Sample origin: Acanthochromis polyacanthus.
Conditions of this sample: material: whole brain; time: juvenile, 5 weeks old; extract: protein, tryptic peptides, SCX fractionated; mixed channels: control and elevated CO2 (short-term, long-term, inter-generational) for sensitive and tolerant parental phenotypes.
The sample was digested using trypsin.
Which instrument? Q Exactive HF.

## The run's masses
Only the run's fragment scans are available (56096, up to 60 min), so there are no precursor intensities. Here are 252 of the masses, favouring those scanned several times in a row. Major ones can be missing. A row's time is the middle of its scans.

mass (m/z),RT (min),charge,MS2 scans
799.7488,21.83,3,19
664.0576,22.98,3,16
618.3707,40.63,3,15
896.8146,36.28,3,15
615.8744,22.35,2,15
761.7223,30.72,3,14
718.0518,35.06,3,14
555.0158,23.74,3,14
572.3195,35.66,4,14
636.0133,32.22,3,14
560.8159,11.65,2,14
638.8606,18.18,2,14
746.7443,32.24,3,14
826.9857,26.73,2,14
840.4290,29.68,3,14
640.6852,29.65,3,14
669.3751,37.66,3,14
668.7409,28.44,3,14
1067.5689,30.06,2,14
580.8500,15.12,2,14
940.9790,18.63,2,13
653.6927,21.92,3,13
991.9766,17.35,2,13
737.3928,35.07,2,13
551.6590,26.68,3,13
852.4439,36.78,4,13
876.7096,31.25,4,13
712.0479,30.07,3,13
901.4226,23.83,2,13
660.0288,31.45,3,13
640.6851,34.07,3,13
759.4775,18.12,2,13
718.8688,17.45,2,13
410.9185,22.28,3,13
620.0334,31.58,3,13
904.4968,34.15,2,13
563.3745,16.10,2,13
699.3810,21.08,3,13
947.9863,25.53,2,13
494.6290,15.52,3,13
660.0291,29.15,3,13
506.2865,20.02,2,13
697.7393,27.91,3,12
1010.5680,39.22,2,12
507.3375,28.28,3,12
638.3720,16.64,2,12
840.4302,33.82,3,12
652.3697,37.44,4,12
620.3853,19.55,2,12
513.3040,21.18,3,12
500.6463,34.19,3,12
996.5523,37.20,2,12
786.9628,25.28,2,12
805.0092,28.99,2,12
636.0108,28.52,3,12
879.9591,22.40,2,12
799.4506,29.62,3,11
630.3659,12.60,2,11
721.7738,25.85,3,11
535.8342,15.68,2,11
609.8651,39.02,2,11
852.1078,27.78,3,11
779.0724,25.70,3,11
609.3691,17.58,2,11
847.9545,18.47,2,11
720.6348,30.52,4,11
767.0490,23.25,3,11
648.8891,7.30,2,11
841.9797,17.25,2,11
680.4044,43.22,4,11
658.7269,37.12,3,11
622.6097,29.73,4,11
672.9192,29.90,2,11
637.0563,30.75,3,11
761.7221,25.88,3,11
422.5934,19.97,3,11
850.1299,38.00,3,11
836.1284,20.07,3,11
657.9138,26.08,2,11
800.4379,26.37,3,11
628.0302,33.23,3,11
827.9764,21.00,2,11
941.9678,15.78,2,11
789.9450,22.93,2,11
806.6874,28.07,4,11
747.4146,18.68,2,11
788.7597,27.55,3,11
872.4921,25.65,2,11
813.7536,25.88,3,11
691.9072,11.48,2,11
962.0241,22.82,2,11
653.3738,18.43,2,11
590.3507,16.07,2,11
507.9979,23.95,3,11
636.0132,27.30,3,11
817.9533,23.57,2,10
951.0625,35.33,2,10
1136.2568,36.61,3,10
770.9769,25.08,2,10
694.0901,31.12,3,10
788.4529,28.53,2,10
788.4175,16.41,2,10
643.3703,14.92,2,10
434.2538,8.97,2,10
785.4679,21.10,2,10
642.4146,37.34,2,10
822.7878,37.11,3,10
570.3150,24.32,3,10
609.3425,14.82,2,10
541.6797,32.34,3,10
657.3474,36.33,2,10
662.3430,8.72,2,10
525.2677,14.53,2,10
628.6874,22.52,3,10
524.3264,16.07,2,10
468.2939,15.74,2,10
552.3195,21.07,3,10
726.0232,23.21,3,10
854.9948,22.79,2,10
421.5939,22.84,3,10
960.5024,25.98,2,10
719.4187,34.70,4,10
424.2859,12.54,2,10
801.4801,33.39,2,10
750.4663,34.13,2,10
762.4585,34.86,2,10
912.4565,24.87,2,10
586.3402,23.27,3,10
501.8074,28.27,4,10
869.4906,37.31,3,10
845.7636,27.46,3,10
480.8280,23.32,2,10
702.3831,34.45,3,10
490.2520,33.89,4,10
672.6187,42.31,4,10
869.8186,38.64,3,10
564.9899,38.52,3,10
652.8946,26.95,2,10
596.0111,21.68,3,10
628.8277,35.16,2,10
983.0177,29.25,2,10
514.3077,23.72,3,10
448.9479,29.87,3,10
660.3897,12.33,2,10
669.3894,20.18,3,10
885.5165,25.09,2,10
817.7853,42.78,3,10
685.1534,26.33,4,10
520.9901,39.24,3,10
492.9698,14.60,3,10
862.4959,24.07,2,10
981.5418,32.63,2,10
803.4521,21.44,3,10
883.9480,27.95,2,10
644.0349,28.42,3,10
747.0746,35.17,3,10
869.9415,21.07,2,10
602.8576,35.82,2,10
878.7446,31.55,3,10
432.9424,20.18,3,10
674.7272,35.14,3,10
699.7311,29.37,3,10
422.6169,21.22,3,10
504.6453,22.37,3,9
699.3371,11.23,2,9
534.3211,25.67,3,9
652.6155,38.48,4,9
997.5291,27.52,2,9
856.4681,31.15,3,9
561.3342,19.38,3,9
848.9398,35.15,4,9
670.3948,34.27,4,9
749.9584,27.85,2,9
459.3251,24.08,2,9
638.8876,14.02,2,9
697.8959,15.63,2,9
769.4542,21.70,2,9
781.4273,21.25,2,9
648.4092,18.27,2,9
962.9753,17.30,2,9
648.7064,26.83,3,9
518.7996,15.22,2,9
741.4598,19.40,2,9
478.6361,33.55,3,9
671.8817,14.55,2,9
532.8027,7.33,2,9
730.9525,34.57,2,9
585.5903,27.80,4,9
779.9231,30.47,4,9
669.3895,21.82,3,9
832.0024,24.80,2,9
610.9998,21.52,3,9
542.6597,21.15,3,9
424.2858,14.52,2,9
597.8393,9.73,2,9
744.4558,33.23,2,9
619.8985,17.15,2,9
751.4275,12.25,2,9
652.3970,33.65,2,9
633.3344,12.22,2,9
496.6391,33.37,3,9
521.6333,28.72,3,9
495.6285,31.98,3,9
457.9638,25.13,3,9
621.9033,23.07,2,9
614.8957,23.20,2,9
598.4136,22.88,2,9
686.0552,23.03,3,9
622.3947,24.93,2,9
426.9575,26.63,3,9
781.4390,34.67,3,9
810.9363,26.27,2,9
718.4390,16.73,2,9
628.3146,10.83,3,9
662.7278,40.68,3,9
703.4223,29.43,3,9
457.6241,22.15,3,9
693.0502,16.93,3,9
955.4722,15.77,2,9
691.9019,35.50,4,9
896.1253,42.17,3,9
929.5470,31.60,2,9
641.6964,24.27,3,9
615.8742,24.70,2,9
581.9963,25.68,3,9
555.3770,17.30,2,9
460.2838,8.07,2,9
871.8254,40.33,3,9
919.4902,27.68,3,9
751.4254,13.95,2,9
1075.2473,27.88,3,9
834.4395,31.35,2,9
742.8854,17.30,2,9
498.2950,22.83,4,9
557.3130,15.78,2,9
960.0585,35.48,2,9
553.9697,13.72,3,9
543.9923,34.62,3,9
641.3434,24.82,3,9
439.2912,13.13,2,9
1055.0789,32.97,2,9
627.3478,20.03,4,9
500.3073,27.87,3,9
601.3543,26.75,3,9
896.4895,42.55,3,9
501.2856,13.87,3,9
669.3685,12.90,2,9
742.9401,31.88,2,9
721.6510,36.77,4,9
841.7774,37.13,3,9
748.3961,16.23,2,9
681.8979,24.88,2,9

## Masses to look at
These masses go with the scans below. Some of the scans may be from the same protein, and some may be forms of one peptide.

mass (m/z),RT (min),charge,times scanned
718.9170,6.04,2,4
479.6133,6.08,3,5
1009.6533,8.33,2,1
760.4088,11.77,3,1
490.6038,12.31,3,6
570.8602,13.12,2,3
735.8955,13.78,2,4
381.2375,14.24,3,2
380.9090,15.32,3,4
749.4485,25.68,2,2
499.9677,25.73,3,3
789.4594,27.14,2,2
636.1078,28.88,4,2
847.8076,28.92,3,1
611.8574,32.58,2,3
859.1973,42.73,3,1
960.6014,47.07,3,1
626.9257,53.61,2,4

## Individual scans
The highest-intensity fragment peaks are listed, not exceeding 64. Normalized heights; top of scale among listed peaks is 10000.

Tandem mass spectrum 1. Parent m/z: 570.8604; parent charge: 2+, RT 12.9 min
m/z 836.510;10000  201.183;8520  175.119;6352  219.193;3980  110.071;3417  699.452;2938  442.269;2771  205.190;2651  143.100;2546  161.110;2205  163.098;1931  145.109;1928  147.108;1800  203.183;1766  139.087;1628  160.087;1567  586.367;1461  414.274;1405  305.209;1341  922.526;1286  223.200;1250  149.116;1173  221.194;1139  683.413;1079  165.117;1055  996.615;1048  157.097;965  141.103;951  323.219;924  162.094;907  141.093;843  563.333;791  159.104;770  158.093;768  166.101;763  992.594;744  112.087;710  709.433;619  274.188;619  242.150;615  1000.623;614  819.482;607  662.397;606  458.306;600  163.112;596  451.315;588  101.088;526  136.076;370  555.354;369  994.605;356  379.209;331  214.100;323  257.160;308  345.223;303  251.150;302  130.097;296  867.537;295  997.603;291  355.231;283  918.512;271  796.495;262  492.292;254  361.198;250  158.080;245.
Fragment ions: 110.071: imm(H); 112.087: imm(R-NH3); 158.093: y1-NH3; 175.119: y1; 257.160: y2-NH3; 274.188: y2; 345.223: y3; 355.231: int. LQL; 414.274: a1; 442.269: b1; 458.306: y4; 555.354: b2; 586.367: y5; 683.413: b3; 699.452: y6; 796.495: b4; 867.537: b5
Candidate sequences:
#1 [iTRAQ8plex]-HLQLAVR (99%)

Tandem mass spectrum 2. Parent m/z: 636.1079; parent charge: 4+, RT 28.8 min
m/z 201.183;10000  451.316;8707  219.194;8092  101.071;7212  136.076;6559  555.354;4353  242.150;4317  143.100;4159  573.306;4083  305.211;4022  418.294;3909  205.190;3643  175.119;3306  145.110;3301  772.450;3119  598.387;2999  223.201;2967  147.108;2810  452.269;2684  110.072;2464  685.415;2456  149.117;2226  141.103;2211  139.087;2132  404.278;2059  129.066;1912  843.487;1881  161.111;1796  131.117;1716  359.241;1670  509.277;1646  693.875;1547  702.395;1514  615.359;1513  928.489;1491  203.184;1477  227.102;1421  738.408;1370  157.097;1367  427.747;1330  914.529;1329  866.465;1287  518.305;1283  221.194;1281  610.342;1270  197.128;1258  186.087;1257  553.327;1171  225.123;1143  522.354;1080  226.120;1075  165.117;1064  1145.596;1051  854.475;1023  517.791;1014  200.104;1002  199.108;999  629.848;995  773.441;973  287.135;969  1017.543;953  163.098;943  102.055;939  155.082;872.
Fragment ions: 101.071: imm(Q); 110.072: imm(H); 136.076: imm(Y); 305.211: tag ion; 418.294: b1; 427.747: b5²⁺; 451.316: y1; 509.277: b6²⁺; 555.354: b2; 573.306: b7²⁺; 598.387: y2; 629.848: b8²⁺; 685.415: y3; 693.875: b9²⁺; 772.450: y4; 843.487: y5; 854.475: b5; 914.529: y6; 1017.543: b6; 1145.596: b7
Candidate sequences:
#1 [iTRAQ8plex]-IHPMAYQLQLQAASSFK[iTRAQ8plex] (99%)

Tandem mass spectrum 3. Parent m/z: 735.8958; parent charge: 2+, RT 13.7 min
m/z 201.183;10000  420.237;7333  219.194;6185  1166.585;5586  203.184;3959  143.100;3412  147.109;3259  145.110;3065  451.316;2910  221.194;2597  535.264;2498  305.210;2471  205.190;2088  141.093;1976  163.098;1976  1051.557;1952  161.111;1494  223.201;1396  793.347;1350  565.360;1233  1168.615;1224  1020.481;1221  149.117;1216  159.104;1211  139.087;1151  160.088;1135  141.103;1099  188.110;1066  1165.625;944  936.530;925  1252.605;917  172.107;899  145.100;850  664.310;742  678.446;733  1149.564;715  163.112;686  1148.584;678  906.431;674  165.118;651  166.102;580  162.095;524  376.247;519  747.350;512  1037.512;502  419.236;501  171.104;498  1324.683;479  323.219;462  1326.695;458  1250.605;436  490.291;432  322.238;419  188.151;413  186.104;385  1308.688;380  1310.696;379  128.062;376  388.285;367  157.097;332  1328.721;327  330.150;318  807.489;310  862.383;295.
Fragment ions: 305.210: tag ion; 420.237: b1; 451.316: y1; 535.264: b2; 565.360: y2; 664.310: b3; 678.446: y3; 793.347: b4; 807.489: y4; 906.431: b5; 936.530: y5; 1020.481: b6; 1051.557: y6
Candidate sequences:
#1 [iTRAQ8plex]-N[Deamidated]DEELNK[iTRAQ8plex] (99%)

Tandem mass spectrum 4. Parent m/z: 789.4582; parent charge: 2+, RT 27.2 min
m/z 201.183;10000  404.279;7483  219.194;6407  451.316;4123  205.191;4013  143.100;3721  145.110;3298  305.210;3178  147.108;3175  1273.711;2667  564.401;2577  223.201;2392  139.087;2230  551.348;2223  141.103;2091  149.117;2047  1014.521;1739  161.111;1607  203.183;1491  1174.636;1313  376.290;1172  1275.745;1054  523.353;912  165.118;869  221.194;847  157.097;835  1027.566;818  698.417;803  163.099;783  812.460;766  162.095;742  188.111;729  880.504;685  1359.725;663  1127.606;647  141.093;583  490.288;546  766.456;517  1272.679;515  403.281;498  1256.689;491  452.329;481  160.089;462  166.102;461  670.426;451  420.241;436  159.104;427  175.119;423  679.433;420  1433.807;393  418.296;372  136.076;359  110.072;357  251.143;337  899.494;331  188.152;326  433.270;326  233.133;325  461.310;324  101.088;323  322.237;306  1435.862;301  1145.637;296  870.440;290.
Fragment ions: 305.210: tag ion; 376.290: a1; 404.279: b1; 451.316: y1; 523.353: a2; 551.348: b2; 564.401: y2; 670.426: a3; 679.433: y3; 698.417: b3; 766.456: y4; 812.460: b4; 880.504: y5; 899.494: b5; 1014.521: b6; 1027.566: y6; 1127.606: b7; 1174.636: y7
Candidate sequences:
#1 [iTRAQ8plex]-VFFNSDLK[iTRAQ8plex] (99%)

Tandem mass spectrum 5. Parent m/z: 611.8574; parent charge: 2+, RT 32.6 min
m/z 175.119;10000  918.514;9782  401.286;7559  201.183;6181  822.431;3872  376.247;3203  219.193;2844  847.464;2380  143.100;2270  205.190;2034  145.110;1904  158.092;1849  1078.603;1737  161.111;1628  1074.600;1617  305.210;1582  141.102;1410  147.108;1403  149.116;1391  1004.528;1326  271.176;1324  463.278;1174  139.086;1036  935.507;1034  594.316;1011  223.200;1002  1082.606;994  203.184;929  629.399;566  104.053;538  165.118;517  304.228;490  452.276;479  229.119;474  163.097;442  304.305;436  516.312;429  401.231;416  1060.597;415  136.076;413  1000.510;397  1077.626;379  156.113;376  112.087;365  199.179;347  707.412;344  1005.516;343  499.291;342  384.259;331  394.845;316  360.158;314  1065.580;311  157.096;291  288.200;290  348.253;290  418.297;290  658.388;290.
Fragment ions: 104.053: imm(M); 112.087: imm(R-NH3); 158.092: y1-NH3; 175.119: y1; 229.119: int. LD; 271.176: y2-NH3; 288.200: y2; 305.210: tag ion; 348.253: a1; 360.158: int. MLD; 376.247: b1; 384.259: y3-NH3; 401.286: y3; 463.278: b2; 499.291: y4-NH3; 516.312: y4; 594.316: b3; 629.399: y5; 707.412: b4; 822.431: b5; 847.464: y7; 935.507: b6
Candidate sequences:
#1 [iTRAQ8plex]-ASMLDLLR (99%)

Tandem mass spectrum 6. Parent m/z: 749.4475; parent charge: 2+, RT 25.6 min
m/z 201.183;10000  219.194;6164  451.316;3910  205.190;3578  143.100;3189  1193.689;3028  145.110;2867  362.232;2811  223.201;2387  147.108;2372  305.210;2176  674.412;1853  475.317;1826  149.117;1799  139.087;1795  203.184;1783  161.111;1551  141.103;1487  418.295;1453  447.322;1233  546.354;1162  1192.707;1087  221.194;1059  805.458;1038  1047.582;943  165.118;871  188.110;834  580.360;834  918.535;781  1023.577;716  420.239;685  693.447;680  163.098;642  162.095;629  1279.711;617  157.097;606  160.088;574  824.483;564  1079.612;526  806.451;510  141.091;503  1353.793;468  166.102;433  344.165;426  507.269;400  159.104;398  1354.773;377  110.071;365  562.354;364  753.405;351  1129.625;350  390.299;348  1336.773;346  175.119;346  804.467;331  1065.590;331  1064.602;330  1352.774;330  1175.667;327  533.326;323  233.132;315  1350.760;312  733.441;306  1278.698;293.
Fragment ions: 305.210: tag ion; 362.232: b1; 447.322: a2; 451.316: y1; 475.317: b2; 546.354: b3; 562.354: y2-H2O; 580.360: y2; 674.412: b4; 693.447: y3; 805.458: b5; 824.483: y4; 918.535: b6; 1023.577: y6; 1047.582: b7
Candidate sequences:
#1 [iTRAQ8plex]-GIAQMLEK[iTRAQ8plex] (99%)

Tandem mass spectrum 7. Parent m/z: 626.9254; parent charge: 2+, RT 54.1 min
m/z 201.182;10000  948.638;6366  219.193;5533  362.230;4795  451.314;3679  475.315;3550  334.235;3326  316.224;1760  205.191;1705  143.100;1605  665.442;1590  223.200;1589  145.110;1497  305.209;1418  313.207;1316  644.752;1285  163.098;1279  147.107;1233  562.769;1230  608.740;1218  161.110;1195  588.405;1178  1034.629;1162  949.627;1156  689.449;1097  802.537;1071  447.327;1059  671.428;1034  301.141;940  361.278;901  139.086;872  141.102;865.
Fragment ions: no ion series assigned
Candidate sequences: no confident match

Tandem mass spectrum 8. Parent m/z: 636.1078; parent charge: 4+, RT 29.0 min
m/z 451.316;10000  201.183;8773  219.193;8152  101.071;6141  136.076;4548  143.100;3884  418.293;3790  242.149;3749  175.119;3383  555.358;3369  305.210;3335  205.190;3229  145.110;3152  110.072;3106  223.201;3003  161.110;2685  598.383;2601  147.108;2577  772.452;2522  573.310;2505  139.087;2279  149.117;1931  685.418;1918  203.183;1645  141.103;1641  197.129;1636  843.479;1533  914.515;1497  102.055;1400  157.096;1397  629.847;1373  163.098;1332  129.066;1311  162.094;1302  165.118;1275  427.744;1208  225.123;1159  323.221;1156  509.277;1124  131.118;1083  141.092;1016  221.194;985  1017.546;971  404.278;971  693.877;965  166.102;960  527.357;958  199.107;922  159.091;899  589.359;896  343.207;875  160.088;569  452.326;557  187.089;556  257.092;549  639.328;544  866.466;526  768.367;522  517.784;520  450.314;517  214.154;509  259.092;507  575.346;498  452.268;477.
Same precursor as scan 2 and at about the same time. The peaks in common include scan 2's b8²⁺, b9²⁺, y1, y2, y3, y4, y5 and y6.
Fragment ions: 101.071: imm(Q); 110.072: imm(H); 136.076: imm(Y); 305.210: tag ion; 343.207: y3²⁺; 418.293: b1; 427.744: b5²⁺; 451.316: y1; 509.277: b6²⁺; 527.357: a2; 555.358: b2; 573.310: b7²⁺; 598.383: y2; 629.847: b8²⁺; 685.418: y3; 693.877: b9²⁺; 772.452: y4; 843.479: y5; 914.515: y6; 1017.546: b6
Candidate sequences:
#1 [iTRAQ8plex]-IHPMAYQLQLQAASSFK[iTRAQ8plex] (99%)

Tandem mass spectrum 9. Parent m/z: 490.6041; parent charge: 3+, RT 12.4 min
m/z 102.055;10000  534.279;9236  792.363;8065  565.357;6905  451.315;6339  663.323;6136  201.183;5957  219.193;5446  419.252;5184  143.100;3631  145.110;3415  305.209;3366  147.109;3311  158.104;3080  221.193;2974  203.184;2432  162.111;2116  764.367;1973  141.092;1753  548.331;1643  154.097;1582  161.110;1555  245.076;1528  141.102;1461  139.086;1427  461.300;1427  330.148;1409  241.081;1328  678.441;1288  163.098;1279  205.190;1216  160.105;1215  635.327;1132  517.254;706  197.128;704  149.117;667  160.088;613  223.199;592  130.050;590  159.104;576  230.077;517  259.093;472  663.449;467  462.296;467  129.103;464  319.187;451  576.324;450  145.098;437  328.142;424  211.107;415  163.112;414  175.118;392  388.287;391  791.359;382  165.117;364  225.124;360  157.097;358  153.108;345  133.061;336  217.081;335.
Relative to scan 3, this peptide measures about 0.99 Da lighter. Shared peaks include scan 3's y1, y2 and y3. Shifted by that mass: that scan's b1 to 419.252, b2 to 534.279, b3 to 663.323, b4 to 792.363.
Fragment ions: 102.055: imm(E); 305.209: tag ion; 419.252: b1; 451.315: y1; 517.254: b2-NH3; 534.279: b2; 548.331: y2-NH3; 565.357: y2; 635.327: a3; 663.323: b3; 678.441: y3; 764.367: a4; 792.363: b4
Candidate sequences:
#1 [iTRAQ8plex]-NDEELNK[iTRAQ8plex] (99%)

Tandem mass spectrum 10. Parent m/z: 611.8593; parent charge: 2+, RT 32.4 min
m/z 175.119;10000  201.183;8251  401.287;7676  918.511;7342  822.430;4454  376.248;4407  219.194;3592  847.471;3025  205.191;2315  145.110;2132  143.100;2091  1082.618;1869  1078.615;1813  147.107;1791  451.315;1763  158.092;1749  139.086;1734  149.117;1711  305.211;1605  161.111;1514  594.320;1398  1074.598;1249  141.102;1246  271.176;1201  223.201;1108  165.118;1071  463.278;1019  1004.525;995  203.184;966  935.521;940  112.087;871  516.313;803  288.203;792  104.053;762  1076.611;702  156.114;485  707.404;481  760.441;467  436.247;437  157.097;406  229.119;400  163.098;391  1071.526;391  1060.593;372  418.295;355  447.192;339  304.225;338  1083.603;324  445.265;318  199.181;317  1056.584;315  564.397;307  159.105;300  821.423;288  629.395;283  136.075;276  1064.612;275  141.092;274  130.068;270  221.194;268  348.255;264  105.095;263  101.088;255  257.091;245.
The same precursor as scan 5 and at about the same time. Shared peaks include scan 5's b5, b6, y1, y2, y3, y4, y5 and y7.
Fragment ions: 104.053: imm(M); 112.087: imm(R-NH3); 158.092: y1-NH3; 175.119: y1; 229.119: int. LD; 271.176: y2-NH3; 288.203: y2; 305.211: tag ion; 348.255: a1; 376.248: b1; 401.287: y3; 445.265: b2-H2O; 447.192: int. SMLD; 463.278: b2; 516.313: y4; 594.320: b3; 629.395: y5; 707.404: b4; 760.441: y6; 822.430: b5; 847.471: y7; 935.521: b6
Candidate sequences:
#1 [iTRAQ8plex]-ASMLDLLR (99%)

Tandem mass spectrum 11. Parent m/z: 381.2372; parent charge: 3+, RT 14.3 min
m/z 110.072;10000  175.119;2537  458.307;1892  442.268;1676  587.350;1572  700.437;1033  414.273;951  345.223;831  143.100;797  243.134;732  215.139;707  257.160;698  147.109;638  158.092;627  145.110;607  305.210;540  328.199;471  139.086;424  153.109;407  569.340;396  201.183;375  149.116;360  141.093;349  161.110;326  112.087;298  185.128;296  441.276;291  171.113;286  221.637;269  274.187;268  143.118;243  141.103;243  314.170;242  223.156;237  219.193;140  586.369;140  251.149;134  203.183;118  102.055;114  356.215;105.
Compared with scan 1, the neutral mass is about 0.98 Da heavier. Recurring here: that scan's b1, y1, y2, y3 and y4. Moved by the same mass: scan 1's y5 to 587.350, y6 to 700.437.
Fragment ions: 110.072: imm(H); 112.087: imm(R-NH3); 143.118: int. AV-CO; 158.092: y1-NH3; 171.113: int. AV; 175.119: y1; 185.128: int. LA; 215.139: int. LQ[Deamidated]-CO; 221.637: b1²⁺; 243.134: int. LQ[Deamidated]; 257.160: y2-NH3; 274.187: y2; 305.210: tag ion; 314.170: int. Q[Deamidated]LA; 328.199: y3-NH3; 345.223: y3; 356.215: int. LQ[Deamidated]L; 414.273: a1; 441.276: y4-NH3; 442.268: b1; 458.307: y4; 587.350: y5; 700.437: y6
Candidate sequences:
#1 [iTRAQ8plex]-HLQ[Deamidated]LAVR (99%)

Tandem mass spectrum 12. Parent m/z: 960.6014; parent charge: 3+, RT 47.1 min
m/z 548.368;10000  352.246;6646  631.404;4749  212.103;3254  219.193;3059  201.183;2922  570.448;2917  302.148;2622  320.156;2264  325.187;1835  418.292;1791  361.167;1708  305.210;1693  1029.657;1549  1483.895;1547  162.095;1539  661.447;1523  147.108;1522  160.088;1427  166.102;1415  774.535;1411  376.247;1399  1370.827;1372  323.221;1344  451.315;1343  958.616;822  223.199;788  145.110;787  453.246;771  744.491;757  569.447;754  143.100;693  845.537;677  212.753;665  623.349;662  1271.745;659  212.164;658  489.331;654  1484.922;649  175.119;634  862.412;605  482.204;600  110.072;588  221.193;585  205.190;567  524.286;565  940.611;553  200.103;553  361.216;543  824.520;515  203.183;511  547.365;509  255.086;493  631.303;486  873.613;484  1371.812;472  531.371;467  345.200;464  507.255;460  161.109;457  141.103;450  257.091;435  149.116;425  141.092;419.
Fragment ions: 305.210: tag ion; 325.187: int. LPN; 418.292: b1; 451.315: y1; 453.246: int. PNIQ; 531.371: b2; 548.368: y2; 623.349: int. PNIQAV; 661.447: y3; 744.491: b5; 774.535: y4; 845.537: b6; 873.613: y5; 940.611: b7-H2O; 958.616: b7; 1029.657: b8; 1271.745: b11; 1370.827: b12; 1483.895: b13
Candidate sequences:
#1 [iTRAQ8plex]-LLGGVTIAQGGVLPNIQAVLLPK[iTRAQ8plex] (99%)

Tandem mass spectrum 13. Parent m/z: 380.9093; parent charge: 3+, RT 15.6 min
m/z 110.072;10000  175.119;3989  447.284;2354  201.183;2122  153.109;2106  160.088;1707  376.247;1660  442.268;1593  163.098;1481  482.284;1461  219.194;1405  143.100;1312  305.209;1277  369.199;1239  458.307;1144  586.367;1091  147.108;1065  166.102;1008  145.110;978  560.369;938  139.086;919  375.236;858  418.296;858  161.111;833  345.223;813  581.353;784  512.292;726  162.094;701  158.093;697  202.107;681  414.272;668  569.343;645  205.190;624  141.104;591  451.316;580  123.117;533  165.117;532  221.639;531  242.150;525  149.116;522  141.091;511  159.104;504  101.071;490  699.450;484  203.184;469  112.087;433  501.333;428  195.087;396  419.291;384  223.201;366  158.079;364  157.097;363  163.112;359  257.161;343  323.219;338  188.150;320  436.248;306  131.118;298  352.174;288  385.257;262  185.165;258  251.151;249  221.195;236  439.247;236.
The same neutral mass as scan 1, at another charge, but 3 min later. Shared peaks include that scan's b1, y1, y3, y4, y5 and y6.
Fragment ions: 101.071: imm(Q); 110.072: imm(H); 112.087: imm(R-NH3); 158.093: y1-NH3; 175.119: y1; 221.639: b1²⁺; 257.161: y2-NH3; 345.223: y3; 375.236: prec-NH3³⁺; 414.272: a1; 442.268: b1; 458.307: y4; 569.343: y5-NH3; 586.367: y5; 699.450: y6
Candidate sequences:
#1 [iTRAQ8plex]-HLQLAVR (98%)

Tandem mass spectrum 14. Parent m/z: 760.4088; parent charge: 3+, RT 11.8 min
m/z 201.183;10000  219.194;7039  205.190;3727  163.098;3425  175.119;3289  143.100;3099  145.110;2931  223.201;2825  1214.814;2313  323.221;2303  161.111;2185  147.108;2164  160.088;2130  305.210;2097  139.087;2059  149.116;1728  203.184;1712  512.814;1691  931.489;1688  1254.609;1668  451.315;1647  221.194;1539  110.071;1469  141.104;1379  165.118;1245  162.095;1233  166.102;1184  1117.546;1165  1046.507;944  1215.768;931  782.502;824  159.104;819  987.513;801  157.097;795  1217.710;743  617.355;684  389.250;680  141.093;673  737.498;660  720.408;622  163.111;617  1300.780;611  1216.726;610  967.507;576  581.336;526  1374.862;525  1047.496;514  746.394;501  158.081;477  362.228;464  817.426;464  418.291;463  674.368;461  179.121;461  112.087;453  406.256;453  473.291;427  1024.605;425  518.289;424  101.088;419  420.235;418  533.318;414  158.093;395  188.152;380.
Fragment ions: no ion series assigned
Candidate sequences: no peptide assigned

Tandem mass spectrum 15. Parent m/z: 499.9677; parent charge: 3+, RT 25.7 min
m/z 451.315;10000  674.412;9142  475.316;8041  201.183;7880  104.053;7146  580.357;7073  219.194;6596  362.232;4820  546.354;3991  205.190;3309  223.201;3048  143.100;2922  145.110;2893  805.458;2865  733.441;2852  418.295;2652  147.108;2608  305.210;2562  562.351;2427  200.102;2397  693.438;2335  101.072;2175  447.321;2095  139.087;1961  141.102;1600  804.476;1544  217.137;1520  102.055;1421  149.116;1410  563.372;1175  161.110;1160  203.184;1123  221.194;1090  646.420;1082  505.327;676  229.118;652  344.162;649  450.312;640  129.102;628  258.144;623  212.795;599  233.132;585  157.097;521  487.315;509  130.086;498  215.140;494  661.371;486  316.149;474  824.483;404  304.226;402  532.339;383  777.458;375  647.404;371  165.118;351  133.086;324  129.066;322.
The same neutral mass as scan 6, at another charge and at about the same time. Shared peaks include that scan's b2, b3, b4, b5, y1, y2, y3 and y4.
Fragment ions: 101.072: imm(Q); 102.055: imm(E); 104.053: imm(M); 200.102: int. AQ; 305.210: tag ion; 362.232: b1; 447.321: a2; 451.315: y1; 475.316: b2; 546.354: b3; 562.351: y2-H2O; 580.357: y2; 646.420: a4; 674.412: b4; 693.438: y3; 777.458: a5; 805.458: b5; 824.483: y4
Candidate sequences:
#1 [iTRAQ8plex]-GIAQMLEK[iTRAQ8plex] (99%)

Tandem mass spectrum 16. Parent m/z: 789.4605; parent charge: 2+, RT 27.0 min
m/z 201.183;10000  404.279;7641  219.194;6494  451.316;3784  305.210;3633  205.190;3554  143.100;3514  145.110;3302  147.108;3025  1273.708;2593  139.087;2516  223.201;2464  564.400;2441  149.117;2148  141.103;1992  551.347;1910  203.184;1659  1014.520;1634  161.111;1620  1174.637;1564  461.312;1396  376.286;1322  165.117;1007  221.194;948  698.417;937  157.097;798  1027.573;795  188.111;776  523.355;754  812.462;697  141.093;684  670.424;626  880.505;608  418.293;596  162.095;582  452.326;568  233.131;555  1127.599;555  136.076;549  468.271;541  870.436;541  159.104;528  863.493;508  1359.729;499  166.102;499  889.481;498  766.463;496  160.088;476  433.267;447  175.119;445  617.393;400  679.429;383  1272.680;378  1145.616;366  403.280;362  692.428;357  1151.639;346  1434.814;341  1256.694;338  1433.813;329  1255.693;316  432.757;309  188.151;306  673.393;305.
The same precursor as scan 4 and at about the same time. Shared peaks include scan 4's b7, y1, y2, y3, y4, y5, y6 and y7.
Fragment ions: 305.210: tag ion; 376.286: a1; 404.279: b1; 451.316: y1; 523.355: a2; 551.347: b2; 564.400: y2; 670.424: a3; 679.429: y3; 698.417: b3; 766.463: y4; 812.462: b4; 880.505: y5; 1014.520: b6; 1027.573: y6; 1127.599: b7; 1174.637: y7
Candidate sequences:
#1 [iTRAQ8plex]-VFFNSDLK[iTRAQ8plex] (99%)

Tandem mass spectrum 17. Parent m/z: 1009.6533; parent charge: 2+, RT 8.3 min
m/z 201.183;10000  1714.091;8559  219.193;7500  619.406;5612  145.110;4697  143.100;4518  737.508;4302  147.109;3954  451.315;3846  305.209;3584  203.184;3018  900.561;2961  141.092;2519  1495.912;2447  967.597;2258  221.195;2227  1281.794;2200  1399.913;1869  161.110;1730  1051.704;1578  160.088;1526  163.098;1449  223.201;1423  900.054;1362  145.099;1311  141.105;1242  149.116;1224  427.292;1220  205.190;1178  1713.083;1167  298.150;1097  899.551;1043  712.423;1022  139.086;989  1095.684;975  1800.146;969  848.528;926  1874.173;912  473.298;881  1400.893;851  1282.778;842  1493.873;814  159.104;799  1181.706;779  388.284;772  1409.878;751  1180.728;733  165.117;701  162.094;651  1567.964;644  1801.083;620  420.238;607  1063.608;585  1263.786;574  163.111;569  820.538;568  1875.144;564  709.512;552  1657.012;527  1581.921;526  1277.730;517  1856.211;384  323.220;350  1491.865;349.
Fragment ions: 305.209: tag ion; 451.315: y1; 619.406: y3; 709.512: a1; 737.508: b1; 820.538: b2-H2O; 967.597: b3; 1051.704: y4; 1180.728: y5; 1263.786: y6-H2O; 1281.794: y6; 1399.913: b4; 1567.964: b6
Candidate sequences:
#1 [iTRAQ8plex]-K[iTRAQ8plex]TEK[iTRAQ8plex]PAK[iTRAQ8plex] (99%)

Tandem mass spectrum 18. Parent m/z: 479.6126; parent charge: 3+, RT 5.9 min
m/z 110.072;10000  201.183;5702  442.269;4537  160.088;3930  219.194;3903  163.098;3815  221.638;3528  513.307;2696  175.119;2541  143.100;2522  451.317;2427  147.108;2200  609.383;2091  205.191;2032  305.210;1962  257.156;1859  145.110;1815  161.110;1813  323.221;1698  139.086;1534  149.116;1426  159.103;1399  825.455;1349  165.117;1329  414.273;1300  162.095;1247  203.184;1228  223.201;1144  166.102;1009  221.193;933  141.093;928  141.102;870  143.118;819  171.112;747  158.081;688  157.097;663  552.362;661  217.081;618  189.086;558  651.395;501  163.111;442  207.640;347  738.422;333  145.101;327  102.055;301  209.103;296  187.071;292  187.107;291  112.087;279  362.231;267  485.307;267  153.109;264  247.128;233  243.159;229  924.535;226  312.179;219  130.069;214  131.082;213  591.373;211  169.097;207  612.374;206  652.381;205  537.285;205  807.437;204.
Fragment ions: 102.055: imm(E); 110.072: imm(H); 221.638: b1²⁺; 257.156: b2²⁺; 305.210: tag ion; 414.273: a1; 442.269: b1; 451.317: y1; 485.307: a2; 513.307: b2; 552.362: y2; 591.373: y3-H2O; 609.383: y3; 612.374: b3; 738.422: y4; 825.455: y5
Candidate sequences:
#1 [iTRAQ8plex]-HAVSEGTK[iTRAQ8plex] (99%)

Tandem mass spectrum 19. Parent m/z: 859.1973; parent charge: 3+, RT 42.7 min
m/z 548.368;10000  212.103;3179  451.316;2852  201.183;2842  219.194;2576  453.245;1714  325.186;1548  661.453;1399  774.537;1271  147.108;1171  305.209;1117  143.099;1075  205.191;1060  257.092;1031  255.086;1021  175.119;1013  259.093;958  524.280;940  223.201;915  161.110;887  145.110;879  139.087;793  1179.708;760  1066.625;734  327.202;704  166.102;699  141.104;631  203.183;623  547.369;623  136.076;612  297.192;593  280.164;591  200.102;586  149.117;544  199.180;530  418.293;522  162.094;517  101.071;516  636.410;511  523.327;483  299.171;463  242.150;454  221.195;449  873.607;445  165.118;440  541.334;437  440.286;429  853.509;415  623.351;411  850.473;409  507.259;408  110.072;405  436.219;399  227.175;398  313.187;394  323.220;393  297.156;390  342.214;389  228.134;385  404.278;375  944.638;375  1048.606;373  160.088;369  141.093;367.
Against scan 12, this peptide measures about 304.21 Da lighter. Shared peaks include that scan's y1, y2, y3, y4 and y5. Moved by the same mass: scan 12's b5 to 440.286, b6 to 541.334, b12 to 1066.625, b13 to 1179.708.
Fragment ions: 101.071: imm(Q); 199.180: a2; 227.175: b2; 228.134: int. LGG; 299.171: int. QAV; 305.209: tag ion; 313.187: int. IAQ; 325.186: int. LPN; 327.202: int. LGGV; 440.286: b5; 451.316: y1; 453.245: int. PNIQ; 523.327: b6-H2O; 524.280: int. PNIQA; 541.334: b6; 548.368: y2; 623.351: int. PNIQAV; 636.410: b7-H2O; 661.453: y3; 774.537: y4; 853.509: b9; 873.607: y5; 944.638: y6; 1048.606: b12-H2O; 1066.625: b12; 1179.708: b13
Candidate sequences:
#1 LLGGVTIAQGGVLPNIQAVLLPK[iTRAQ8plex] (99%)

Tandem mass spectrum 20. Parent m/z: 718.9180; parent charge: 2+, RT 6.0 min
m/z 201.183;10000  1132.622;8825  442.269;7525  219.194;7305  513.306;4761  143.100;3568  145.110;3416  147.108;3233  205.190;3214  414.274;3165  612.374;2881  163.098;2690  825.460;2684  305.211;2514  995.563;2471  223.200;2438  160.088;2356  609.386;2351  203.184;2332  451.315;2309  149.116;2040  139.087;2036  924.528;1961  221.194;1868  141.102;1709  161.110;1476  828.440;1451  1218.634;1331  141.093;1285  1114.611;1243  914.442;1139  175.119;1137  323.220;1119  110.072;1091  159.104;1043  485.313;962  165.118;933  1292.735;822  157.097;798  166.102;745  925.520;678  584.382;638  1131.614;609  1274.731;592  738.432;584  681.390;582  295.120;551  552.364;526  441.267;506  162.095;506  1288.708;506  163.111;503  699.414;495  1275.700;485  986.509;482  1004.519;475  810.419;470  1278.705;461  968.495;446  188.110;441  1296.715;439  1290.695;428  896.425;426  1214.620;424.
Same neutral mass as scan 18, at another charge and at about the same time. Shared peaks include scan 18's b1, b2, b3, y1, y2, y3, y4 and y5.
Fragment ions: 110.072: imm(H); 305.211: tag ion; 414.274: a1; 442.269: b1; 451.315: y1; 485.313: a2; 513.306: b2; 552.364: y2; 584.382: a3; 609.386: y3; 612.374: b3; 681.390: b4-H2O; 699.414: b4; 738.432: y4; 825.460: y5; 828.440: b5; 924.528: y6; 968.495: b7-H2O; 986.509: b7; 995.563: y7
Candidate sequences:
#1 [iTRAQ8plex]-HAVSEGTK[iTRAQ8plex] (99%)

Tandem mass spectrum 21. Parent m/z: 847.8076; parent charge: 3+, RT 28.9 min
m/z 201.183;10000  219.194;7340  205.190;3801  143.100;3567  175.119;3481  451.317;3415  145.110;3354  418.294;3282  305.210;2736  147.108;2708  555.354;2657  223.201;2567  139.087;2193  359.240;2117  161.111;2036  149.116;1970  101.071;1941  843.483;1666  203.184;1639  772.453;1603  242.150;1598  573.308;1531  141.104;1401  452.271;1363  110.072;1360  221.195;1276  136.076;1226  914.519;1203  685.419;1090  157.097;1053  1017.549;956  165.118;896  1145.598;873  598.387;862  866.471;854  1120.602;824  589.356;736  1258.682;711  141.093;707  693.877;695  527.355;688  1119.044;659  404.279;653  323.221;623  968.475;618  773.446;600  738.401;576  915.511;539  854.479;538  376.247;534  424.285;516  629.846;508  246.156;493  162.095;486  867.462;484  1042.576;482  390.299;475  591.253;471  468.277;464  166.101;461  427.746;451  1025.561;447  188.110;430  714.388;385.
The same neutral mass as scan 8, at another charge and at about the same time. Recurring here: scan 8's b8²⁺, b9²⁺, y1, y2, y3, y4, y5 and y6.
Fragment ions: 101.071: imm(Q); 110.072: imm(H); 136.076: imm(Y); 305.210: tag ion; 390.299: a1; 418.294: b1; 427.746: b5²⁺; 451.317: y1; 527.355: a2; 555.354: b2; 573.308: b7²⁺; 598.387: y2; 629.846: b8²⁺; 685.419: y3; 693.877: b9²⁺; 772.453: y4; 843.483: y5; 854.479: b5; 914.519: y6; 1017.549: b6; 1025.561: y7-NH3; 1042.576: y7; 1145.598: b7; 1258.682: b8
Candidate sequences:
#1 [iTRAQ8plex]-IHPMAYQLQLQAASSFK[iTRAQ8plex] (99%)

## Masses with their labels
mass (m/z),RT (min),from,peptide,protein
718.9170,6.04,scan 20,[iTRAQ8plex]-HAVSEGTK[iTRAQ8plex],Histone H2A (A0A3Q1GW79)
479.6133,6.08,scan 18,[iTRAQ8plex]-HAVSEGTK[iTRAQ8plex],Histone H2A (A0A3Q1GW79)
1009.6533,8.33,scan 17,[iTRAQ8plex]-K[iTRAQ8plex]TEK[iTRAQ8plex]PAK[iTRAQ8plex],Histone H2A (A0A3Q1GW79)
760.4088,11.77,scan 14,unknown,-
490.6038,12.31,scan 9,[iTRAQ8plex]-NDEELNK[iTRAQ8plex],Histone H2A (A0A3Q1GW79)
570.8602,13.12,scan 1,[iTRAQ8plex]-HLQLAVR,Histone H2A (A0A3Q1GW79)
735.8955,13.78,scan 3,[iTRAQ8plex]-N[Deamidated]DEELNK[iTRAQ8plex],Histone H2A (A0A3Q1GW79)
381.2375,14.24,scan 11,[iTRAQ8plex]-HLQ[Deamidated]LAVR,Histone H2A (A0A3Q1GW79)
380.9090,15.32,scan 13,[iTRAQ8plex]-HLQLAVR,Histone H2A (A0A3Q1GW79)
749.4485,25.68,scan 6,[iTRAQ8plex]-GIAQMLEK[iTRAQ8plex],Casein kinase II subunit beta (A0A3Q1H344)
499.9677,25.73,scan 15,[iTRAQ8plex]-GIAQMLEK[iTRAQ8plex],Casein kinase II subunit beta (A0A3Q1H344)
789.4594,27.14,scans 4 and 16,[iTRAQ8plex]-VFFNSDLK[iTRAQ8plex],Histamine N-methyltransferase (A0A3Q1FK02)
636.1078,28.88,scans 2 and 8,[iTRAQ8plex]-IHPMAYQLQLQAASSFK[iTRAQ8plex],Casein kinase II subunit beta (A0A3Q1H344)
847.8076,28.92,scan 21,[iTRAQ8plex]-IHPMAYQLQLQAASSFK[iTRAQ8plex],Casein kinase II subunit beta (A0A3Q1H344)
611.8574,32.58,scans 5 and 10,[iTRAQ8plex]-ASMLDLLR,Histamine N-methyltransferase (A0A3Q1FK02)
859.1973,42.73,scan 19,LLGGVTIAQGGVLPNIQAVLLPK[iTRAQ8plex],Histone H2A (A0A3Q1GW79)
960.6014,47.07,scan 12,[iTRAQ8plex]-LLGGVTIAQGGVLPNIQAVLLPK[iTRAQ8plex],Histone H2A (A0A3Q1GW79)
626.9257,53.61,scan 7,unknown,-

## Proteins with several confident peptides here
- Scans 1, 3, 9, 11, 12, 13, 17, 18, 19 and 20: 5 peptides of Histone H2A (A0A3Q1GW79). These scans cover residues 122-129 and 188-231 of its 233 residues.
- Scans 2, 6, 8, 15 and 21: 2 peptides of Casein kinase II subunit beta (A0A3Q1H344). These scans cover residues 93-100 and 192-208 of its 215 residues.
- Scans 4, 5, 10 and 16: 2 peptides of Histamine N-methyltransferase (A0A3Q1FK02). These scans cover residues 261-268 and 279-286 of its 292 residues.